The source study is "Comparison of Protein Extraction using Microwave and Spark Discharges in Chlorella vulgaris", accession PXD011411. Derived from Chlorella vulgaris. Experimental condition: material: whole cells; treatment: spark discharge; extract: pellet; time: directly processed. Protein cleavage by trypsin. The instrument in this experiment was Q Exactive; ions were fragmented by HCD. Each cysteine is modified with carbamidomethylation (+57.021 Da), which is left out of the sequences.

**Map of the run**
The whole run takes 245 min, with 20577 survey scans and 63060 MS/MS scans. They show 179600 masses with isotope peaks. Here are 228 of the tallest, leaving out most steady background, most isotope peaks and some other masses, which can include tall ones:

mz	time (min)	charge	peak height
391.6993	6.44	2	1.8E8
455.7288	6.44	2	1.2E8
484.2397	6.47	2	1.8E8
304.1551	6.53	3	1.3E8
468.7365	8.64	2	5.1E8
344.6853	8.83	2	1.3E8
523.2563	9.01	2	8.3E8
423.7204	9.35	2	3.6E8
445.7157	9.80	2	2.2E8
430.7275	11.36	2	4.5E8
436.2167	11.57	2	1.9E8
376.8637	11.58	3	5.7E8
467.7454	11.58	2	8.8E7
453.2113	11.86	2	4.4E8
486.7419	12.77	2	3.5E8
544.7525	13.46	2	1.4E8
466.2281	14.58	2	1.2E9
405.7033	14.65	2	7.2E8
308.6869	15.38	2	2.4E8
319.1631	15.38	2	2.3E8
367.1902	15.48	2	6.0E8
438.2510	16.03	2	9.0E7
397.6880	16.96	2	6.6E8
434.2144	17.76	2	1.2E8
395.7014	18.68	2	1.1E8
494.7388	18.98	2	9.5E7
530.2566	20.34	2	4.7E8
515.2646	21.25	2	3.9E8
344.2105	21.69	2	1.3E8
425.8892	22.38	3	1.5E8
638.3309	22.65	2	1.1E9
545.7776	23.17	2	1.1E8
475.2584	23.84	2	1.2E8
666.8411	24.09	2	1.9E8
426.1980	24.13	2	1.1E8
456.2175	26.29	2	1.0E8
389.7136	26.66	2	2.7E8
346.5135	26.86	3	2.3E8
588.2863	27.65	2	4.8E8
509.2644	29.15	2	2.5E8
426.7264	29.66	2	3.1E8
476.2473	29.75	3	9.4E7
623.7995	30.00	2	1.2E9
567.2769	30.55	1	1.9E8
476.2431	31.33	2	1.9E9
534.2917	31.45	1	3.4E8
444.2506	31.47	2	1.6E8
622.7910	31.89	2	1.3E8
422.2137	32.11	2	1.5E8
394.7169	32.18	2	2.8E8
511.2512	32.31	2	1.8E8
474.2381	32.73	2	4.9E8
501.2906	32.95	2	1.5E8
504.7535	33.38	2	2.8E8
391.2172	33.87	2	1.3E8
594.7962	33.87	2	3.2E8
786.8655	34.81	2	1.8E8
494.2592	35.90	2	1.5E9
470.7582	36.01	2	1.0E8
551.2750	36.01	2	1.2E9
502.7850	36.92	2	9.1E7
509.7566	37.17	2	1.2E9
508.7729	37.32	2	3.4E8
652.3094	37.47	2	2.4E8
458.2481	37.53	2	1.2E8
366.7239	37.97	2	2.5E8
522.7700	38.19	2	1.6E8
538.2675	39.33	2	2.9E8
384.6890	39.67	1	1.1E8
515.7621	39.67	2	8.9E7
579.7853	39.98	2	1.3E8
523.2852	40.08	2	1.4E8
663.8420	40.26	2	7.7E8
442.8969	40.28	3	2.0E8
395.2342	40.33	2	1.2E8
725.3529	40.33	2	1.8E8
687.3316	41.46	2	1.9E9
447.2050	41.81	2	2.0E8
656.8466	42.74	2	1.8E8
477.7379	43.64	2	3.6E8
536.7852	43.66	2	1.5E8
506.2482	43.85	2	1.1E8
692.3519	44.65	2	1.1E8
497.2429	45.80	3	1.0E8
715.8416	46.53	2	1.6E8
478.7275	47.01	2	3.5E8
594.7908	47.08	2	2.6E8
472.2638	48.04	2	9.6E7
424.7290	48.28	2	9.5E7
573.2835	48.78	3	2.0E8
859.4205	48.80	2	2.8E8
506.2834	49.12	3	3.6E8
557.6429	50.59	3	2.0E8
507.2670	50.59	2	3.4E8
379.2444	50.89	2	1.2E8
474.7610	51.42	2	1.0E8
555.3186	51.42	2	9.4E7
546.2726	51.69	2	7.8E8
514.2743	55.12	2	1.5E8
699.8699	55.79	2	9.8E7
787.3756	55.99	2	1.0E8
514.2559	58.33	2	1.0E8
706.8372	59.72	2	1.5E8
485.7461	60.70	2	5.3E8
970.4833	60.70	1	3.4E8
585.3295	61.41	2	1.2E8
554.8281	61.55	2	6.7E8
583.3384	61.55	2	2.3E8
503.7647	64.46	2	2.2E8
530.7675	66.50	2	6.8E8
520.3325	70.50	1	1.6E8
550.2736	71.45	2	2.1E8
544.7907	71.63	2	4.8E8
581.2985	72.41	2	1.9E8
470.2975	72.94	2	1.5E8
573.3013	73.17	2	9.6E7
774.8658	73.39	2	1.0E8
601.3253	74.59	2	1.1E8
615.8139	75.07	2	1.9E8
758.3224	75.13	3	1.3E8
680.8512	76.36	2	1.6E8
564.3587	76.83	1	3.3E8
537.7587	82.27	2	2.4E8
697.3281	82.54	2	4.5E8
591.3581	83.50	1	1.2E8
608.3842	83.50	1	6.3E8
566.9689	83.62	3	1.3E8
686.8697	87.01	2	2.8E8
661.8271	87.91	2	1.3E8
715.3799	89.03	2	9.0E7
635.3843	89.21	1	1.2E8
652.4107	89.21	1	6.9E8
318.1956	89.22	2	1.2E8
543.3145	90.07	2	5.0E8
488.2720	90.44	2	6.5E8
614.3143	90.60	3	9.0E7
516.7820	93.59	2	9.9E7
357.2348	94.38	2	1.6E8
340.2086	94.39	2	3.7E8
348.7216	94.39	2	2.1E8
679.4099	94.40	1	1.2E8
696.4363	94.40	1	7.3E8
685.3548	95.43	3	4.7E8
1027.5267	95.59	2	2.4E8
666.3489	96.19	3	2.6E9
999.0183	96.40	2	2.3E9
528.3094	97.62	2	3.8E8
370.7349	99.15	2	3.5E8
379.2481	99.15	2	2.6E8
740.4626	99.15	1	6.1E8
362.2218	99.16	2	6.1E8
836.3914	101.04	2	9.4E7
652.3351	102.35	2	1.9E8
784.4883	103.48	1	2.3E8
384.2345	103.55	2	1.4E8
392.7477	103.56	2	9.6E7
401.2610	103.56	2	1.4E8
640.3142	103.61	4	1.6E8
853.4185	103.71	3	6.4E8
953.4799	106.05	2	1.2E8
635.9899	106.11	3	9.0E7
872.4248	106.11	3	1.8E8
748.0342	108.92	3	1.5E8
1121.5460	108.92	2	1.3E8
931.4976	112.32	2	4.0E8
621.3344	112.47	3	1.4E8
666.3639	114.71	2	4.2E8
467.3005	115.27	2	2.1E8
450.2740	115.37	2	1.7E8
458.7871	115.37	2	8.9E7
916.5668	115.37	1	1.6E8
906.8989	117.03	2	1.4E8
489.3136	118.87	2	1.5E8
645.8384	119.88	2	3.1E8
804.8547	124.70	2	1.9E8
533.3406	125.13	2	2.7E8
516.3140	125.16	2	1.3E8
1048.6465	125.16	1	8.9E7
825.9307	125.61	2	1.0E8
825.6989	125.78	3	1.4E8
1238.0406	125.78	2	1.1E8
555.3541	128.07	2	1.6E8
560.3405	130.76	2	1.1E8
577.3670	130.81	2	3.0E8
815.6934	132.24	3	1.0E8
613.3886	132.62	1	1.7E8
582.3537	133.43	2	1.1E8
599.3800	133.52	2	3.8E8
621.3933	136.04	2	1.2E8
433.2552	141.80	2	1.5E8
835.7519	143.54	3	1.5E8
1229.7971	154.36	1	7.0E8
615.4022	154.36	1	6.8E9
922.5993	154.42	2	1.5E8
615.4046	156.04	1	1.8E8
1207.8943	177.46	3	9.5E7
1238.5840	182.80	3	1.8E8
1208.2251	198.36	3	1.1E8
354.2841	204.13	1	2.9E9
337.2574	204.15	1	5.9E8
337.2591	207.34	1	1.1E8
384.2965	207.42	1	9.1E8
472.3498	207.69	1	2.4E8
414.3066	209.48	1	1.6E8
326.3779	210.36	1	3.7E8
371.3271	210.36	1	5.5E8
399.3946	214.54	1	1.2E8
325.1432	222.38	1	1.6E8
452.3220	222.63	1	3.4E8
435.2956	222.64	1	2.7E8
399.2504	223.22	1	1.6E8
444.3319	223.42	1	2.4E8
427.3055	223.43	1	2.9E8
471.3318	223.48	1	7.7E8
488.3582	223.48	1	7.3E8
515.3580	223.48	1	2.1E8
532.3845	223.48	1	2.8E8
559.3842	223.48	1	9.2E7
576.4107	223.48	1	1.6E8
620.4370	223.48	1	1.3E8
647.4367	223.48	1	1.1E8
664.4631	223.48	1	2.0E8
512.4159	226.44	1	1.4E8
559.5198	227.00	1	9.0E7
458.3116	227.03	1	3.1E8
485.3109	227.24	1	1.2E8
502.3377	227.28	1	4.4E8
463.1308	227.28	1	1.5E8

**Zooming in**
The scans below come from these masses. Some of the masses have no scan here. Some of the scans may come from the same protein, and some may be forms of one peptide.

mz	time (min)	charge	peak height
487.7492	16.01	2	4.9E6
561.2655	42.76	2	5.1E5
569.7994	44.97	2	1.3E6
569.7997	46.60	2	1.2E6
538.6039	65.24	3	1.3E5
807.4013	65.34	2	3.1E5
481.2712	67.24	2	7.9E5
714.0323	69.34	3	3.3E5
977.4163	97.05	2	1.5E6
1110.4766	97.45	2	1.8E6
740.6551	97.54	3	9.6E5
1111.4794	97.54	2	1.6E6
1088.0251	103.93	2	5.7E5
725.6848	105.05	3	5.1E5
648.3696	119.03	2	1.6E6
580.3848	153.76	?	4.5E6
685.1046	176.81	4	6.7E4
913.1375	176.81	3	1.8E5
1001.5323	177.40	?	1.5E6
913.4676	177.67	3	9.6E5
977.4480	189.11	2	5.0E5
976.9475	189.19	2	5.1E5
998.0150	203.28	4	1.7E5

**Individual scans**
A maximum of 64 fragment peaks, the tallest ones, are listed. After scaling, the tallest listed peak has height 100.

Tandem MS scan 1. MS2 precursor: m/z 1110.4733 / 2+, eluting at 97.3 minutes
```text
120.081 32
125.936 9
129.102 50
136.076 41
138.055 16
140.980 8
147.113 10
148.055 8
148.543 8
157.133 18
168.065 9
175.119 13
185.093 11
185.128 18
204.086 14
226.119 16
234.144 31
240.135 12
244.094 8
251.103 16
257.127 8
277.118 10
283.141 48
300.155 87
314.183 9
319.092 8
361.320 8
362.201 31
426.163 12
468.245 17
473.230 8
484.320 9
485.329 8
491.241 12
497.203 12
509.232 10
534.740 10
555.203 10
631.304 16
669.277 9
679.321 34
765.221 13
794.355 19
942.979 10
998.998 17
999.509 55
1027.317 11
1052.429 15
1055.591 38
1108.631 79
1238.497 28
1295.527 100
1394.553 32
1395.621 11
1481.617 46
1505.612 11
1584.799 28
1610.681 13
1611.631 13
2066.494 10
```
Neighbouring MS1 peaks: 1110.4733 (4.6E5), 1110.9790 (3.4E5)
Identified fragments:
147.113	y1+ +K
234.144	y2+ +S
362.201	y4+ +GA
491.241	y5+ +E
679.321	y7+ +ST
794.355	y8+ +D
1052.429	y10+ +EE
1238.497	y12+ +GE
1295.527	y13+ +G
1481.617	y15+ +SV
1610.681	y16+ +E
185.128	b2+ +AL
300.155	b3+ +D
129.102	y1-H2O+
473.230	y5-H2O+
157.133	a2+
244.094	int GGE
277.118	int FE
426.163	int DYF
555.203	int DYFE
120.081	immonium F
136.076	immonium Y
Likeliest peptide: ALDYFESVGGEEEDSTEGASK
Estimated probability: 0.99
From: thioredoxin-dependent peroxiredoxin (D9Q98_001357, A0A9D4TZX0)

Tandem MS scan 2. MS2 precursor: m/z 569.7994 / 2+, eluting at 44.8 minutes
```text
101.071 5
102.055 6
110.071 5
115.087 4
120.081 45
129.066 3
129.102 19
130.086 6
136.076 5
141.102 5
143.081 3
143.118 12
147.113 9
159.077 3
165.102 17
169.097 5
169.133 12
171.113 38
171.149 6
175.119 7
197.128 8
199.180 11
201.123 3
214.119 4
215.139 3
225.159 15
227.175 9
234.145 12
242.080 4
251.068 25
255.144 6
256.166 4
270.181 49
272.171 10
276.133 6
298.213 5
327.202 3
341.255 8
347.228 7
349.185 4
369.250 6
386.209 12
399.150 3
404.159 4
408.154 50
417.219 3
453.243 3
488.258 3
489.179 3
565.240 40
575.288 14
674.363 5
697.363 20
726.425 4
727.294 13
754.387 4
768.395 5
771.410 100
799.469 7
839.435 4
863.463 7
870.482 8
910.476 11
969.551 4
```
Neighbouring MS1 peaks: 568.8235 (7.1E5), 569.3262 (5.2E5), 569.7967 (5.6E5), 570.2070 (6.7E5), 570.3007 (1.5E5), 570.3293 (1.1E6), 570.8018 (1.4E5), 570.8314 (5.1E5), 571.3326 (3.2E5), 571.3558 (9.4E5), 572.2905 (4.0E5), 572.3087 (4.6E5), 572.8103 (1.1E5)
Identified fragments:
147.113	y1+ +K
234.145	y2+ +S
347.228	y3+ +L
863.463	y8+
276.133	b2+ +FQ
129.102	y1-H2O+
130.086	y1-NH3+
799.469	y8-CH4SO+
101.071	immonium Q
120.081	immonium F
Likeliest peptide: FQGM(+15.99)QAILSK
Estimated probability: 0.90
From: NTF2 domain-containing protein (D9Q98_007397, A0A9D4TLE4)
Probably co-isolated: LLAAAPAAGEPR (2+, m/z 568.82): y1+ 175.119, b2+ 227.175, y2+ 272.171, b3+ 298.213, b4+ 369.250, y7+ 697.363, y8+ 768.395, y9+ 839.435, y10+ 910.476

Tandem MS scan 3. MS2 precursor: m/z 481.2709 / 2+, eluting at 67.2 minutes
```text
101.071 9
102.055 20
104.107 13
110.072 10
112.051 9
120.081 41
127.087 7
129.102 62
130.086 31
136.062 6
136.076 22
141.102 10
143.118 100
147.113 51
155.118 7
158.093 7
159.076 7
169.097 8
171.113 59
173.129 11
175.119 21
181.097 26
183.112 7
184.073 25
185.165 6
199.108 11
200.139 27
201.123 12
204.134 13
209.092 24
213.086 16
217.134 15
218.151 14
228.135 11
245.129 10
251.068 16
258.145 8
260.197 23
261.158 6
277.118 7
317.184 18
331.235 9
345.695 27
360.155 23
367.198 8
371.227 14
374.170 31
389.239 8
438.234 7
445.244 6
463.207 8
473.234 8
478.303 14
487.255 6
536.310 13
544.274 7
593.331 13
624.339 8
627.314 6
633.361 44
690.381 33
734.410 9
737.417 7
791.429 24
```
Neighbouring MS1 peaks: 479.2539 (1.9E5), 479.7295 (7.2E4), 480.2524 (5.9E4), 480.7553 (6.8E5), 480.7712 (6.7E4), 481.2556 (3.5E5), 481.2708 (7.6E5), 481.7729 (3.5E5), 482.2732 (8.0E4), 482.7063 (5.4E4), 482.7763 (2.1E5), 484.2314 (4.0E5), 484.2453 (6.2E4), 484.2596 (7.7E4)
Identified fragments:
147.113	y1+ +K
218.151	y2+ +A
331.235	y3+ +L
478.303	y4+ +F
593.331	y5+ +D
690.381	y6+ +P
345.695	y6++
791.429	y7+ +T
171.113	b2+ +AV
129.102	y1-H2O+
130.086	y1-NH3+
200.139	y2-H2O+
201.123	y2-NH3+
143.118	a2+
360.155	int PDF
544.274	int PDFLA
120.081	immonium F
Likeliest peptide: AVTPDFLAK
Estimated probability: 0.99
From: Uncharacterized protein (D9Q98_001892, A0A9D4TV94)

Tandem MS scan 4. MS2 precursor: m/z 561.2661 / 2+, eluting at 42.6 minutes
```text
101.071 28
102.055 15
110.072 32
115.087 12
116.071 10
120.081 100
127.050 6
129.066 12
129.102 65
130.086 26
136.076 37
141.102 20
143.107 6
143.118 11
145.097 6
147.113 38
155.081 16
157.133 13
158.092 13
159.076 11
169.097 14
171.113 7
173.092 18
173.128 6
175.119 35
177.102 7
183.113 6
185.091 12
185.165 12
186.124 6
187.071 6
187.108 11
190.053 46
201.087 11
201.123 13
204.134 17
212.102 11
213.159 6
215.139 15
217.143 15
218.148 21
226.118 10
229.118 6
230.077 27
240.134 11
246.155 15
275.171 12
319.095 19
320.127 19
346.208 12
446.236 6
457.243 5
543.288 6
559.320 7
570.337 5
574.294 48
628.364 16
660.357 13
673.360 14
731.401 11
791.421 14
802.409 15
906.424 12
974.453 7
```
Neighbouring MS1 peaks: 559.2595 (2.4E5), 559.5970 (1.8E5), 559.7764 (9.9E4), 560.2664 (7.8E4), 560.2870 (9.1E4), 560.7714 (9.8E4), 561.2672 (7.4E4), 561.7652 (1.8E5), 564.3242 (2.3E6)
Identified fragments:
175.119	y1+ +R
246.155	y2+ +A
446.236	y4+ +AE
574.294	y6+ +GA
673.360	y7+ +V
802.409	y8+ +E
974.453	y10+ +GD
320.127	b3+ +FGD
158.092	y1-NH3+
177.102	a2+
102.055	immonium E
120.081	immonium F
Likeliest peptide: FGDEVGAAEAR
Estimated probability: 0.99
From: Uncharacterized protein (D9Q98_003540, A0A9D4TTC9)

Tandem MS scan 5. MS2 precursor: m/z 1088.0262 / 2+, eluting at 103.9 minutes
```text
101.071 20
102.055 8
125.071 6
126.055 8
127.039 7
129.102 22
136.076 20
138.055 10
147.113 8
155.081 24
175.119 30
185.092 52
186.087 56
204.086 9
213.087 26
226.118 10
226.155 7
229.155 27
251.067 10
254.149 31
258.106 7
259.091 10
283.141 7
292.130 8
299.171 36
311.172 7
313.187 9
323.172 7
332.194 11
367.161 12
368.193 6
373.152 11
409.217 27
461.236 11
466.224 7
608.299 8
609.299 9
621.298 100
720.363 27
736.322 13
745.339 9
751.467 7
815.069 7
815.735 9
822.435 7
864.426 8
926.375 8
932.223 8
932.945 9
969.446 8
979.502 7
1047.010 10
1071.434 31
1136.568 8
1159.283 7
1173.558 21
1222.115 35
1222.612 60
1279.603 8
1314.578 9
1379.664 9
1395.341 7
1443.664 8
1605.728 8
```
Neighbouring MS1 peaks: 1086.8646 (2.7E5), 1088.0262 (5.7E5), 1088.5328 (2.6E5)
Identified fragments:
147.113	y1+ +K
332.194	y3+ +GQ
461.236	y4+ +E
608.299	y5+ +F
822.435	y7+ +LT
186.087	b2+ +AN
299.171	b3+ +L
129.102	y1-H2O+
101.071	immonium Q
102.055	immonium E
136.076	immonium Y
609.299	y5+ isotope
Likeliest peptide: ANLASLYQEQSM(+15.99)LTFEGQK with an M+1 precursor
Estimated probability: 0.65
Next best: ANLASLYQEQ(+0.98)SM(+15.99)LTFEGQK [0.10]
From: NTF2 domain-containing protein (D9Q98_007397, A0A9D4TLE4), if the peptide is right

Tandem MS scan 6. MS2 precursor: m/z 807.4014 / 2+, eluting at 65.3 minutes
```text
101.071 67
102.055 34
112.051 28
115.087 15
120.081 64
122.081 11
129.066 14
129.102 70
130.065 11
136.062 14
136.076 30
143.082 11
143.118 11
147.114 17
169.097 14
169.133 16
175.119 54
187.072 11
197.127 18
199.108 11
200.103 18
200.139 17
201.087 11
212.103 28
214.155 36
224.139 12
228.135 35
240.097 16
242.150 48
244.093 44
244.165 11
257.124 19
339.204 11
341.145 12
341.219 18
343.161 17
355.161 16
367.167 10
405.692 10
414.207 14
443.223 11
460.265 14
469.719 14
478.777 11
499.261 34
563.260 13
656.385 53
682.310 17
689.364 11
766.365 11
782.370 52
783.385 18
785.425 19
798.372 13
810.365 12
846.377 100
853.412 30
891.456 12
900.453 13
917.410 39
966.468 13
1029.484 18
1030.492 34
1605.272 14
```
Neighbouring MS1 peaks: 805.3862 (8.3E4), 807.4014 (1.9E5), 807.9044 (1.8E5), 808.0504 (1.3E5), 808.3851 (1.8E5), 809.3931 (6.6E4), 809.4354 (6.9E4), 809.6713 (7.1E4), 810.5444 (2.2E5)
Identified fragments:
175.119	y1+ +R
563.260	y5+
846.377	y8+ +PAD
917.410	y9+ +A
1030.492	y10+ +L
242.150	b2+ +QL
341.219	b3+ +V
499.261	y5-CH4SO+
853.412	y9-CH4SO+
224.139	b2-H2O+
101.071	a1+
214.155	a2+
244.093	int ADG
341.145	int PADG
343.161	int VQD
355.161	int APAD
Likeliest peptide: QLVQDLAPADGSM(+15.99)PR
Estimated probability: 0.85
From: UBA domain-containing protein (D9Q98_000313, A0A9D4TY43)
Probably co-isolated: APEQQQQQQAQQEDEPVWVR (3+, m/z 808.05): b2+ 169.097, y3+ 460.265, y5+ 656.385, y6+ 785.425, y7+ 900.453

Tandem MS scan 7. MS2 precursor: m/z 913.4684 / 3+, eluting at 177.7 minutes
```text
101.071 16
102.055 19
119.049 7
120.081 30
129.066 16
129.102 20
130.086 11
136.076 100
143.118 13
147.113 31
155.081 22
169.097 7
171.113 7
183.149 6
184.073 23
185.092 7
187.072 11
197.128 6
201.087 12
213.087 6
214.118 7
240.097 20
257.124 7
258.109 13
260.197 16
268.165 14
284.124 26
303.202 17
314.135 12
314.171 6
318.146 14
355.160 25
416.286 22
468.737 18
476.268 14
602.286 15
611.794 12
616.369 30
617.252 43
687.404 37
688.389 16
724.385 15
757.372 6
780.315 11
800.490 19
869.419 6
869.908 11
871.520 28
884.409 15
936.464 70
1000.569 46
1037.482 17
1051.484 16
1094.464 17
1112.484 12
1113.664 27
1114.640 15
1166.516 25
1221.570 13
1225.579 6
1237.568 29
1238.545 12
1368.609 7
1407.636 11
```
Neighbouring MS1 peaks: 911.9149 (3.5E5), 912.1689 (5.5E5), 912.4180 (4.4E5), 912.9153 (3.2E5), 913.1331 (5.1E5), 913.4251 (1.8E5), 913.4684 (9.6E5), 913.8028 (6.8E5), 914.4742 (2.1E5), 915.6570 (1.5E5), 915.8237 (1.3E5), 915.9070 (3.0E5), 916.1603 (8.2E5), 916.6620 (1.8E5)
Identified fragments:
147.113	y1+ +K
303.202	y3+ +GV
416.286	y4+ +L
616.369	y6+ +AE
687.404	y7+ +A
800.490	y8+ +L
871.520	y9+ +A
1000.569	y10+ +E
1113.664	y11+ +L
318.146	b3+ +YPG
1037.482	b10+
1368.609	b13+ +TTE
129.102	y1-H2O+
130.086	y1-NH3+
1221.570	b12-H2O+
314.171	int LEA
101.071	immonium Q
102.055	immonium E
120.081	immonium F
136.076	immonium Y
Likeliest peptide: YPGVTVASFDTTEQQLEALAAELGVK with an M+1 precursor
Estimated probability: 0.90
From: thioredoxin-dependent peroxiredoxin (D9Q98_001357, A0A9D4TZX0)

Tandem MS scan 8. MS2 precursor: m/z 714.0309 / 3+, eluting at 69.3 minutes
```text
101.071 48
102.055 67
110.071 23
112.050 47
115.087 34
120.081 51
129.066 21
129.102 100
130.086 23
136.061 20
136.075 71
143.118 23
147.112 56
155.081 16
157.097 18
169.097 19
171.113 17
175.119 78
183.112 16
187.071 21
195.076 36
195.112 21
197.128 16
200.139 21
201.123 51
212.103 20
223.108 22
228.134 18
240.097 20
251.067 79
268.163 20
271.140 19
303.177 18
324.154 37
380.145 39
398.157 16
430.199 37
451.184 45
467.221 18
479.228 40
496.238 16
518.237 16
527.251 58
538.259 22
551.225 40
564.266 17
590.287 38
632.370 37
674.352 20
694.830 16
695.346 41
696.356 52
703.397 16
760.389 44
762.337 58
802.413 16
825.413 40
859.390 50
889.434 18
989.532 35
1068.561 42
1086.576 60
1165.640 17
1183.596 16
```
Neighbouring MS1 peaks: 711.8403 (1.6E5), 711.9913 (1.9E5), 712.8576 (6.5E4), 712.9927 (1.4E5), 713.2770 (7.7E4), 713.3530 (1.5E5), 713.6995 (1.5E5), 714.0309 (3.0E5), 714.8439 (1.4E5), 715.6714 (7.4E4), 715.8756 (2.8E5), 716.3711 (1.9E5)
Identified fragments:
175.119	y1+ +R
632.370	y6+
989.532	y11+
1086.576	y12+ +P
802.413	y17++
380.145	b3+ +EYS
762.337	b6+ +RPE
859.390	b7+ +P
430.199	b7++
527.251	b9++ +PP
518.237	b4-H2O+
102.055	a1+
324.154	int PEP
136.075	immonium Y
Likeliest peptide: EYSRPEPPPPTGGAAGSLVTR with an M+1 precursor
Estimated probability: 0.90
From: SKI-interacting protein SKIP SNW domain-containing protein (D9Q98_002016, A0A9D4Z0I2)

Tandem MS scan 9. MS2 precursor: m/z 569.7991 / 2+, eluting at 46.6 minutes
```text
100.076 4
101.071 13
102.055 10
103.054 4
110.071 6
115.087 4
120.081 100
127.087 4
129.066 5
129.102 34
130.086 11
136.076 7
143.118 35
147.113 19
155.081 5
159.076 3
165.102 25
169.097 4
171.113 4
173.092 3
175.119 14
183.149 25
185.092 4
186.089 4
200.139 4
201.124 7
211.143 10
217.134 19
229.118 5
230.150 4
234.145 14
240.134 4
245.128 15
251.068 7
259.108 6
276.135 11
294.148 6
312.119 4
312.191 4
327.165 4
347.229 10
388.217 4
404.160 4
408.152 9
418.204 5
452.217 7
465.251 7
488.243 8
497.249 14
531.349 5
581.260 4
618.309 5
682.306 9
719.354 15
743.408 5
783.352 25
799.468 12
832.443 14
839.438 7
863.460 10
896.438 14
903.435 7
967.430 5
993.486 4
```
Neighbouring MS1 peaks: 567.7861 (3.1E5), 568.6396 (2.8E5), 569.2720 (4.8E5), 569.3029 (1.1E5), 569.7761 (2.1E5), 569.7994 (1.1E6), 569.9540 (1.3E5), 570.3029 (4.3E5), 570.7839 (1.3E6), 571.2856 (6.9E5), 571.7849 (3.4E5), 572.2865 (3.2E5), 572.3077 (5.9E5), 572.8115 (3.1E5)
Same precursor as scan 2, but 2 min later. Recurring here: that scan's b2+, y1+, y2+, y3+ and y8+.
Identified fragments:
147.113	y1+ +K
234.145	y2+ +S
347.229	y3+ +L
531.349	y5+ +AI
863.460	y8+ +GM(+15.99)Q
276.135	b2+ +FQ
129.102	y1-H2O+
130.086	y1-NH3+
799.468	y8-CH4SO+
259.108	b2-NH3+
404.160	int GM(+15.99)QA
101.071	immonium Q
120.081	immonium F
Likeliest peptide: FQGM(+15.99)QAILSK
Estimated probability: 0.99
From: NTF2 domain-containing protein (D9Q98_007397, A0A9D4TLE4)

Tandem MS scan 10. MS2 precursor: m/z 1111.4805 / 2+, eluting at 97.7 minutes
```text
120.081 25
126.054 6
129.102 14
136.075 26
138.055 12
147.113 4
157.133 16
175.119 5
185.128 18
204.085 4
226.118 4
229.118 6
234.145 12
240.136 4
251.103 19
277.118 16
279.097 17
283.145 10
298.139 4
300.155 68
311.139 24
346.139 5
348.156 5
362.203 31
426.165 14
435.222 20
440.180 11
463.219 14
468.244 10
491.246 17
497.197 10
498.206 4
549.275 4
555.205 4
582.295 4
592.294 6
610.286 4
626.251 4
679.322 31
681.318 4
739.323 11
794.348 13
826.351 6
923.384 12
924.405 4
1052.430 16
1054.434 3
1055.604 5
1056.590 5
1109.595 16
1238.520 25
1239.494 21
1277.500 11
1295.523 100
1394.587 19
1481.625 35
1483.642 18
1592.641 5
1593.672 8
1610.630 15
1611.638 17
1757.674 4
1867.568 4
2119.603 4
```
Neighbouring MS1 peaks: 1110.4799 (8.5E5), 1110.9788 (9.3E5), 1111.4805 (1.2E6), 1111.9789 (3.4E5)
Identified fragments:
147.113	y1+ +K
234.145	y2+ +S
362.203	y4+ +GA
491.246	y5+ +E
592.294	y6+ +T
679.322	y7+ +S
794.348	y8+ +D
923.384	y9+ +E
1052.430	y10+ +E
1295.523	y13+ +GGE
1394.587	y14+ +V
1481.625	y15+ +S
185.128	b2+ +AL
300.155	b3+ +D
463.219	b4+ +Y
610.286	b5+ +F
739.323	b6+ +E
826.351	b7+ +S
129.102	y1-H2O+
1277.500	y13-H2O+
1592.641	y16-H2O+
1610.630	b15-H2O+
157.133	a2+
435.222	a4+
582.295	a5+
229.118	int LD
251.103	int DY-CO
277.118	int FE
279.097	int DY
283.145	int YF-CO
311.139	int YF
426.165	int DYF
440.180	int YFE
555.205	int DYFE
120.081	immonium F
136.075	immonium Y
1611.638	b15-H2O+ isotope
Likeliest peptide: ALDYFESVGGEEEDSTEGASK with an M+2 precursor
Estimated probability: 0.99
From: thioredoxin-dependent peroxiredoxin (D9Q98_001357, A0A9D4TZX0)

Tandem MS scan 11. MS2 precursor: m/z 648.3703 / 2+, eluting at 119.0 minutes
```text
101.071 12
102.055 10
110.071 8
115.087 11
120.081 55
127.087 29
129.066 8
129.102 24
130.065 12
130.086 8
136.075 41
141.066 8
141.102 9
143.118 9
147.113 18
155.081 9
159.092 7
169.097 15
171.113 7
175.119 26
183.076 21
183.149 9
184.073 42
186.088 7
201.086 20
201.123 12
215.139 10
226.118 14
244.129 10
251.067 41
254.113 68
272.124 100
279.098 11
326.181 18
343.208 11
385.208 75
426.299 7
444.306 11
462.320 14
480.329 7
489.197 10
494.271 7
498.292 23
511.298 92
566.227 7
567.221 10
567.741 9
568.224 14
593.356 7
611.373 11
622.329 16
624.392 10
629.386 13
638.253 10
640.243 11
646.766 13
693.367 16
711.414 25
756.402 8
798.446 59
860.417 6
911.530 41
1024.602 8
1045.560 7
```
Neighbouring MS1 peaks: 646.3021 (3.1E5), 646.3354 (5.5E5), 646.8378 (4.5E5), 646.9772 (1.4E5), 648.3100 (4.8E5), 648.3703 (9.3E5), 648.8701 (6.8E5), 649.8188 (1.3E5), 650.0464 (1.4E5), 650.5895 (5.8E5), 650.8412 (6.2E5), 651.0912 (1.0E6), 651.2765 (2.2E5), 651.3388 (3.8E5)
Identified fragments:
175.119	y1+ +R
343.208	y3+ +PA
511.298	y5+ +PA
711.414	y7+ +SI
798.446	y8+ +S
911.530	y9+ +L
201.086	b2+ +(+42.01)-AS
272.124	b3+ +A
385.208	b4+ +L
498.292	b5+ +L
326.181	y3-NH3+
494.271	y5-NH3+
183.076	b2-H2O+
254.113	b3-H2O+
244.129	a3+
141.102	int PA-CO
169.097	int PA
201.123	int LS
Likeliest peptide: (+42.01)-ASALLSSIPAPAR
Estimated probability: 0.99
From: SKI-interacting protein SKIP SNW domain-containing protein (D9Q98_002016, A0A9D4Z0I2)

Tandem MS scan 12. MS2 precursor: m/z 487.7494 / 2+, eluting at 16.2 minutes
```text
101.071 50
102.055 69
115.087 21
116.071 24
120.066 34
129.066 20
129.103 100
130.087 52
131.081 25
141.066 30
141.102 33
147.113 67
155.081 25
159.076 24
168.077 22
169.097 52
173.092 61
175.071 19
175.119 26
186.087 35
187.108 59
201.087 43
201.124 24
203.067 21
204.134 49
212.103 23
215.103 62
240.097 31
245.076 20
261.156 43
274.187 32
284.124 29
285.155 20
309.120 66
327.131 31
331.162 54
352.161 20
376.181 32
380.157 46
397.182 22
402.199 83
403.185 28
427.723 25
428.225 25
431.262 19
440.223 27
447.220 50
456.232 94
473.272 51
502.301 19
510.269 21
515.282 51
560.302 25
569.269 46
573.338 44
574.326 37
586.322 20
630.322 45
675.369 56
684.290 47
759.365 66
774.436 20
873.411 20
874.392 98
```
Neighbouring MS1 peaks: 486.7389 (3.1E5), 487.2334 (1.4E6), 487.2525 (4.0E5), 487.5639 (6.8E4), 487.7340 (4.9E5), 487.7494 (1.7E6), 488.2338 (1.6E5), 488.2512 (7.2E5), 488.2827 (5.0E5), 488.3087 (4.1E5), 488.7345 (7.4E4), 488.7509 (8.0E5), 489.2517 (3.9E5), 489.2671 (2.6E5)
Identified fragments:
147.113	y1+ +K
431.262	y5+
502.301	y6+ +A
573.338	y7+ +A
201.087	b2+ +EA
129.103	y1-H2O+
130.087	y1-NH3+
201.124	y2-NH3+
102.055	a1+
173.092	a2+
Likeliest peptide: EAAEAAAAAAK with an M+1 precursor
Estimated probability: 0.75
From: Uncharacterized protein (D9Q98_003540, A0A9D4TTC9), if the peptide is right

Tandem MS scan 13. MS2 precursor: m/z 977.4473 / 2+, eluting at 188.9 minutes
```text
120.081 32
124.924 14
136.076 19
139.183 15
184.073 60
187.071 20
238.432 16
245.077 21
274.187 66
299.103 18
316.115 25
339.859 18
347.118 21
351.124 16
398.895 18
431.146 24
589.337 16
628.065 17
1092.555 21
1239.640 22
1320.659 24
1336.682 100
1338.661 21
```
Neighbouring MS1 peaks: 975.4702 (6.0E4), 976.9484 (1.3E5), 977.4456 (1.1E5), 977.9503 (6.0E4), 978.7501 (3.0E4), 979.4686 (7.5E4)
Identified fragments:
274.187	y2+ +VR
589.337	y5+ +LSD
1092.555	y10+
1239.640	y11+ +F
1336.682	y12+ +P
187.071	b2+ +DA
431.146	b4+ +DE
245.077	int DE
316.115	int ADE
120.081	immonium F
Likeliest peptide: DADEADPFGLDAFLSDVR with an M+1 precursor
Estimated probability: 0.90
From: SKI-interacting protein SKIP SNW domain-containing protein (D9Q98_002016, A0A9D4Z0I2)

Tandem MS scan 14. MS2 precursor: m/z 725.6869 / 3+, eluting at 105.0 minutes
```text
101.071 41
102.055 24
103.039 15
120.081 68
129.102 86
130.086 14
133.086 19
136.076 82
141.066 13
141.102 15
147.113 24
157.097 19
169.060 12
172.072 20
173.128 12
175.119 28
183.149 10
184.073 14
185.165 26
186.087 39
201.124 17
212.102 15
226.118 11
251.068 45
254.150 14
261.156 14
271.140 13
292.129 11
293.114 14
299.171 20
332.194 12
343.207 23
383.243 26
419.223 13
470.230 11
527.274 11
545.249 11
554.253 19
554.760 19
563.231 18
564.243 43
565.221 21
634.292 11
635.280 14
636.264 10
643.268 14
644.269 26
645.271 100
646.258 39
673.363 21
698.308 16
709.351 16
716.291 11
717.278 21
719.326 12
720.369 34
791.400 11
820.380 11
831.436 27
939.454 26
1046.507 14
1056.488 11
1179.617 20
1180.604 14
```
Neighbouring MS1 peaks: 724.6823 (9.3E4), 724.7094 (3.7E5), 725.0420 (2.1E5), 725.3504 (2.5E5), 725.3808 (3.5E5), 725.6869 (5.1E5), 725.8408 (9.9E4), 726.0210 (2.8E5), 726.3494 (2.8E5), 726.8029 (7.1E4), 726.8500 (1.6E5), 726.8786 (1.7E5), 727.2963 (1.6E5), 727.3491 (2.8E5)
Identified fragments:
147.113	y1+ +K
332.194	y3+ +GQ
709.351	y6+ +TFE
186.087	b2+ +AN
299.171	b3+ +L
129.102	y1-H2O+
130.086	y1-NH3+
169.060	b2-NH3+
101.071	immonium Q
102.055	immonium E
120.081	immonium F
136.076	immonium Y
Likeliest peptide: ANLASLYQEQSM(+15.99)LTFEGQK with an M+1 precursor
Estimated probability: 0.80
From: NTF2 domain-containing protein (D9Q98_007397, A0A9D4TLE4), if the peptide is right

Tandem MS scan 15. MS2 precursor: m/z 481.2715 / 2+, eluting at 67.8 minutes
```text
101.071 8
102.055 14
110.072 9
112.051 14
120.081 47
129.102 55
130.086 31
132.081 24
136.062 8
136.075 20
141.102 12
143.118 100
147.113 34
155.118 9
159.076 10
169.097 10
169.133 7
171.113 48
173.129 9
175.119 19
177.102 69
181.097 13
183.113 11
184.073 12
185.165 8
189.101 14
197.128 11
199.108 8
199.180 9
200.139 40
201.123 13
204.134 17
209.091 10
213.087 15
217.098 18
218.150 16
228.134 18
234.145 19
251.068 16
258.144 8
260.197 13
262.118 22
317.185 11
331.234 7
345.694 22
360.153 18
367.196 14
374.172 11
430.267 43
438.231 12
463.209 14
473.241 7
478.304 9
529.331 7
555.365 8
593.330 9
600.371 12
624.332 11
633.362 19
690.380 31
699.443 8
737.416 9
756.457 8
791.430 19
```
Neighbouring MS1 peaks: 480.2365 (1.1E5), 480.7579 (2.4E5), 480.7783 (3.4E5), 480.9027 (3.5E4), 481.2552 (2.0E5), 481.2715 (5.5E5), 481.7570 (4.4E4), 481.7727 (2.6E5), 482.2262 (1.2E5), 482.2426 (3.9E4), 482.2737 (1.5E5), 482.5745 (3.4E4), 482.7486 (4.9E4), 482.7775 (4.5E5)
Same precursor as scan 3. Recurring here: scan 3's y1+, y2+, y3+, y4+, y5+, y6+, y6++ and y7+.
Identified fragments:
147.113	y1+ +K
218.150	y2+ +A
331.234	y3+ +L
478.304	y4+ +F
593.330	y5+ +D
690.380	y6+ +P
345.694	y6++
791.430	y7+ +T
171.113	b2+ +AV
129.102	y1-H2O+
130.086	y1-NH3+
200.139	y2-H2O+
201.123	y2-NH3+
143.118	a2+
360.153	int PDF
473.241	int PDFL
120.081	immonium F
Likeliest peptide: AVTPDFLAK
Estimated probability: 0.99
From: Uncharacterized protein (D9Q98_001892, A0A9D4TV94)

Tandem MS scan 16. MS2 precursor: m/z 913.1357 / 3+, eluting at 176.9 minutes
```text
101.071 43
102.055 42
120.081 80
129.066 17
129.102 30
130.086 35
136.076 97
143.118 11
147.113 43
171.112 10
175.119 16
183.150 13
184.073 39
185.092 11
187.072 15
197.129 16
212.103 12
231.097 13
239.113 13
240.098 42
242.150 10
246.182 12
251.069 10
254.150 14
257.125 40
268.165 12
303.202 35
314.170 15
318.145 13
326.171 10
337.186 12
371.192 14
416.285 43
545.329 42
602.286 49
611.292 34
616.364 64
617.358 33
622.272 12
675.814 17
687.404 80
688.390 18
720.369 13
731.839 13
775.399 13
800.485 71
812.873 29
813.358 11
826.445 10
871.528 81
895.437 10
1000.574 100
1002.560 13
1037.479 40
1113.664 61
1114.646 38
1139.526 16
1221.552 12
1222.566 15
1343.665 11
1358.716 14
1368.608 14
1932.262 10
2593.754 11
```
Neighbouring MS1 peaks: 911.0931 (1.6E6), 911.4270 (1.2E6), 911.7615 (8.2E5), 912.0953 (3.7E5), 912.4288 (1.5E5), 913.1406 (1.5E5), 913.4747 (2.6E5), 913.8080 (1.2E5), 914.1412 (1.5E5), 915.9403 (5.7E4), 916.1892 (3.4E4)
Identified fragments:
147.113	y1+ +K
246.182	y2+ +V
303.202	y3+ +G
416.285	y4+ +L
545.329	y5+ +E
616.364	y6+ +A
687.404	y7+ +A
800.485	y8+ +L
871.528	y9+ +A
1000.574	y10+ +E
1113.664	y11+ +L
318.145	b3+ +YPG
775.399	b8+
1037.479	b10+ +FD
1368.608	b13+ +TTE
129.102	y1-H2O+
130.086	y1-NH3+
143.118	int VA-CO
171.112	int VA
231.097	int TE
242.150	int QL
254.150	int PGV
257.125	int QQ
314.170	int LEA
371.192	int QLE
101.071	immonium Q
102.055	immonium E
120.081	immonium F
136.076	immonium Y
Likeliest peptide: YPGVTVASFDTTEQQLEALAAELGVK
Estimated probability: 0.99
From: thioredoxin-dependent peroxiredoxin (D9Q98_001357, A0A9D4TZX0)

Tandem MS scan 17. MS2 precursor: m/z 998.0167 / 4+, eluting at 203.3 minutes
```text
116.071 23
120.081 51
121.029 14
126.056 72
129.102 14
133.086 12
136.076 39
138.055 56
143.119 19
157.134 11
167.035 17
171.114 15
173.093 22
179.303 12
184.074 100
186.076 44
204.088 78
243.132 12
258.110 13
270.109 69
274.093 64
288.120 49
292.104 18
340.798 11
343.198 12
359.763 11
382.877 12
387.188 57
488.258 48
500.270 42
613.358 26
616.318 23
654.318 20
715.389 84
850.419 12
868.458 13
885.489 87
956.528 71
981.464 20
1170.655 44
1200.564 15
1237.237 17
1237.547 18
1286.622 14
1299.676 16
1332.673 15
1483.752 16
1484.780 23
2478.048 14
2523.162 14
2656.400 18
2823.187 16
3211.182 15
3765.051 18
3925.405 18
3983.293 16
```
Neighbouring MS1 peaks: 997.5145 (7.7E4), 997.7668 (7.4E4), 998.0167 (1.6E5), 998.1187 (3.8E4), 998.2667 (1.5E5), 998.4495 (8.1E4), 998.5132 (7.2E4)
Identified fragments:
488.258	y4+
616.318	y5+ +Q
715.389	y6+ +V
885.489	y8+ +GI
956.528	y9+ +A
1170.655	y11+ +TL
288.120	b3+ +DTA
387.188	b4+ +V
500.270	b5+ +L
613.358	b6+ +L
1200.564	b11+
868.458	y8-NH3+
270.109	b3-H2O+
343.198	int QTL
136.076	immonium Y
Likeliest peptide: DTAVLLDQTDQVETAIDYATGALVNAQTLAGIVQGQQR with an M+2 precursor
Estimated probability: 0.60
Next best: DTAVLLDQTDQVETAIDYATGALVN(+0.98)AQTLAGIVQGQQR with an M+1 precursor [0.25]
From: Uncharacterized protein (D9Q98_003540, A0A9D4TTC9)

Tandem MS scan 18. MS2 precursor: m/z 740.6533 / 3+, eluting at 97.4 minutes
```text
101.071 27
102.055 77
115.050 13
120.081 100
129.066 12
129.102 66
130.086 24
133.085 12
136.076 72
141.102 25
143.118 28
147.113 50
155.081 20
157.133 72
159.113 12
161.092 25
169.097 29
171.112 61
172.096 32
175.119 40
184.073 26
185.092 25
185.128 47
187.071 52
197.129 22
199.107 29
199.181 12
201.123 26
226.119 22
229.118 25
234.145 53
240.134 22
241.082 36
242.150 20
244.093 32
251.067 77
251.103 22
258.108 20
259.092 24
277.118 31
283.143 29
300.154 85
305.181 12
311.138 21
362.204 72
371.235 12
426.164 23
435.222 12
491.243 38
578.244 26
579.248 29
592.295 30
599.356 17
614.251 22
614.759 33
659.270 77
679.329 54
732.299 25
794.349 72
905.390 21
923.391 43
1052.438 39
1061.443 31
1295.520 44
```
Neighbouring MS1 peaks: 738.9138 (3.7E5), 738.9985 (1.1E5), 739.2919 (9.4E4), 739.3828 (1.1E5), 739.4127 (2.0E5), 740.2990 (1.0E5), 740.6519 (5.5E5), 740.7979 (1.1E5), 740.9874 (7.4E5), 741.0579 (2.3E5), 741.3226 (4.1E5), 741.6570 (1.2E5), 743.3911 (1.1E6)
Same neutral mass as scan 1, in a different charge state and at about the same time. Shared peaks include scan 1's y1+, y2+, y4+, y5+, y7+, y8+, y10+ and y13+.
Identified fragments:
147.113	y1+ +K
234.145	y2+ +S
305.181	y3+ +A
362.204	y4+ +G
491.243	y5+ +E
592.295	y6+ +T
679.329	y7+ +S
794.349	y8+ +D
923.391	y9+ +E
1052.438	y10+ +E
1295.520	y13+ +GGE
185.128	b2+ +AL
300.154	b3+ +D
129.102	y1-H2O+
130.086	y1-NH3+
905.390	y9-H2O+
732.299	y15-H2O++
157.133	a2+
101.071	int GA-CO
115.050	int GG
129.066	int GA
187.071	int GE
201.123	int LD-CO
229.118	int LD
241.082	int EE-H2O
244.093	int GGE
258.108	int EGA
259.092	int EE
277.118	int FE
283.143	int YF-CO
311.138	int YF
426.164	int DYF
102.055	immonium E
120.081	immonium F
136.076	immonium Y
Likeliest peptide: ALDYFESVGGEEEDSTEGASK
Estimated probability: 0.99
From: thioredoxin-dependent peroxiredoxin (D9Q98_001357, A0A9D4TZX0)

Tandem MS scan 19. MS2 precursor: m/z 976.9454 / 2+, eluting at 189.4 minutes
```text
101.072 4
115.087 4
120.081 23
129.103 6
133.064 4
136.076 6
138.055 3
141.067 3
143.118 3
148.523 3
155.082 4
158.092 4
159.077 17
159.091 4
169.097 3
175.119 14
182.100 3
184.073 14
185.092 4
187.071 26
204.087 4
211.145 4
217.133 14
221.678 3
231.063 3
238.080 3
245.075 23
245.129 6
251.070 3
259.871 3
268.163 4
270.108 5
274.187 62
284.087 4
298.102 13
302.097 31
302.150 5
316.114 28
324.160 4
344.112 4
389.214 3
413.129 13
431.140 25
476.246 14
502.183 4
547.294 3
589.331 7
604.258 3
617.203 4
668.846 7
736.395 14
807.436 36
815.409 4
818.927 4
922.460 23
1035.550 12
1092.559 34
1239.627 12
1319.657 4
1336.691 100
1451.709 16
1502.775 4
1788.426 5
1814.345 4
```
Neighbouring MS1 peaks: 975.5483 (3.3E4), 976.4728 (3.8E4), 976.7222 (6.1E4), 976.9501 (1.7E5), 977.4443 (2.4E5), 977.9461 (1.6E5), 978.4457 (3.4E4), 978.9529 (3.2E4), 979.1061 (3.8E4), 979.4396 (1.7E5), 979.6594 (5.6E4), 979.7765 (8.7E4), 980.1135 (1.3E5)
Identified fragments:
175.119	y1+ +R
274.187	y2+ +V
389.214	y3+ +D
476.246	y4+ +S
589.331	y5+ +L
736.395	y6+ +F
807.436	y7+ +A
922.460	y8+ +D
1035.550	y9+ +L
1092.559	y10+ +G
1239.627	y11+ +F
1336.691	y12+ +P
668.846	y12++
1451.709	y13+ +D
187.071	b2+ +DA
302.097	b3+ +D
431.140	b4+ +E
502.183	b5+ +A
617.203	b6+ +D
158.092	y1-NH3+
1319.657	y12-NH3+
284.087	b3-H2O+
413.129	b4-H2O+
159.077	a2+
217.133	int PF-CO
245.075	int DE
245.129	int PF
298.102	int ADE-H2O
302.150	int PFG
316.114	int ADE
120.081	immonium F
Likeliest peptide: DADEADPFGLDAFLSDVR
Estimated probability: 0.99
From: SKI-interacting protein SKIP SNW domain-containing protein (D9Q98_002016, A0A9D4Z0I2)

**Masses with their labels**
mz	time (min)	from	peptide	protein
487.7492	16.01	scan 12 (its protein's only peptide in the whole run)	EAAEAAAAAAK with an M+1 precursor (uncertain)	Uncharacterized protein (A0A9D4TTC9), if the peptide is right (rests on one peptide)
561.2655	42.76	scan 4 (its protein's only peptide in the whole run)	FGDEVGAAEAR	Uncharacterized protein (A0A9D4TTC9) (rests on one peptide)
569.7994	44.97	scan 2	FQGM(+15.99)QAILSK	NTF2 domain-containing protein (A0A9D4TLE4)
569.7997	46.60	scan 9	FQGM(+15.99)QAILSK	NTF2 domain-containing protein (A0A9D4TLE4)
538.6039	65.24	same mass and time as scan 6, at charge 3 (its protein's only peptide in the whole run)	QLVQDLAPADGSM(+15.99)PR	UBA domain-containing protein (A0A9D4TY43) (rests on one peptide)
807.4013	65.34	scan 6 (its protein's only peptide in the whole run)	QLVQDLAPADGSM(+15.99)PR	UBA domain-containing protein (A0A9D4TY43) (rests on one peptide)
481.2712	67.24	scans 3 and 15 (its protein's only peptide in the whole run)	AVTPDFLAK	Uncharacterized protein (A0A9D4TV94) (rests on one peptide)
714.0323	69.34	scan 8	EYSRPEPPPPTGGAAGSLVTR with an M+1 precursor	SKI-interacting protein SKIP SNW domain-containing protein (A0A9D4Z0I2)
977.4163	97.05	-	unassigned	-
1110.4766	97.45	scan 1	ALDYFESVGGEEEDSTEGASK	thioredoxin-dependent peroxiredoxin (A0A9D4TZX0)
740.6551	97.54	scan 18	ALDYFESVGGEEEDSTEGASK	thioredoxin-dependent peroxiredoxin (A0A9D4TZX0)
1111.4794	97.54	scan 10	ALDYFESVGGEEEDSTEGASK with an M+2 precursor	thioredoxin-dependent peroxiredoxin (A0A9D4TZX0)
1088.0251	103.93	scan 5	ANLASLYQEQSM(+15.99)LTFEGQK with an M+1 precursor (uncertain)	NTF2 domain-containing protein (A0A9D4TLE4), if the peptide is right
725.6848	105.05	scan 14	ANLASLYQEQSM(+15.99)LTFEGQK with an M+1 precursor (uncertain)	NTF2 domain-containing protein (A0A9D4TLE4), if the peptide is right
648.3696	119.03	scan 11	(+42.01)-ASALLSSIPAPAR	SKI-interacting protein SKIP SNW domain-containing protein (A0A9D4Z0I2)
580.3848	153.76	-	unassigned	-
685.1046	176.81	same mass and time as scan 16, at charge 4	YPGVTVASFDTTEQQLEALAAELGVK	thioredoxin-dependent peroxiredoxin (A0A9D4TZX0)
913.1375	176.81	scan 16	YPGVTVASFDTTEQQLEALAAELGVK	thioredoxin-dependent peroxiredoxin (A0A9D4TZX0)
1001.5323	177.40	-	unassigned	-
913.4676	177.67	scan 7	YPGVTVASFDTTEQQLEALAAELGVK with an M+1 precursor	thioredoxin-dependent peroxiredoxin (A0A9D4TZX0)
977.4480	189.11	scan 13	DADEADPFGLDAFLSDVR with an M+1 precursor	SKI-interacting protein SKIP SNW domain-containing protein (A0A9D4Z0I2)
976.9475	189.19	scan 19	DADEADPFGLDAFLSDVR	SKI-interacting protein SKIP SNW domain-containing protein (A0A9D4Z0I2)
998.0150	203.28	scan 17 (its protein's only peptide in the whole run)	DTAVLLDQTDQVETAIDYATGALVNAQTLAGIVQGQQR with an M+2 precursor (uncertain)	Uncharacterized protein (A0A9D4TTC9) (rests on one peptide)

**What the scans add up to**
- Scans 1, 7, 10, 16 and 18: 2 peptides of thioredoxin-dependent peroxiredoxin (D9Q98_001357, A0A9D4TZX0). These scans cover residues 262-282 and 328-353 of its 389 residues.
- Scans 4 and 17: 2 peptides of Uncharacterized protein (D9Q98_003540, A0A9D4TTC9). These scans cover residues 827-864 and 885-895 of its 956 residues. Scan 12 may belong here too.
- Scans 8, 11, 13 and 19: 3 peptides of SKI-interacting protein SKIP SNW domain-containing protein (D9Q98_002016, A0A9D4Z0I2). These scans cover residues 2-35 and 575-592 of its 639 residues.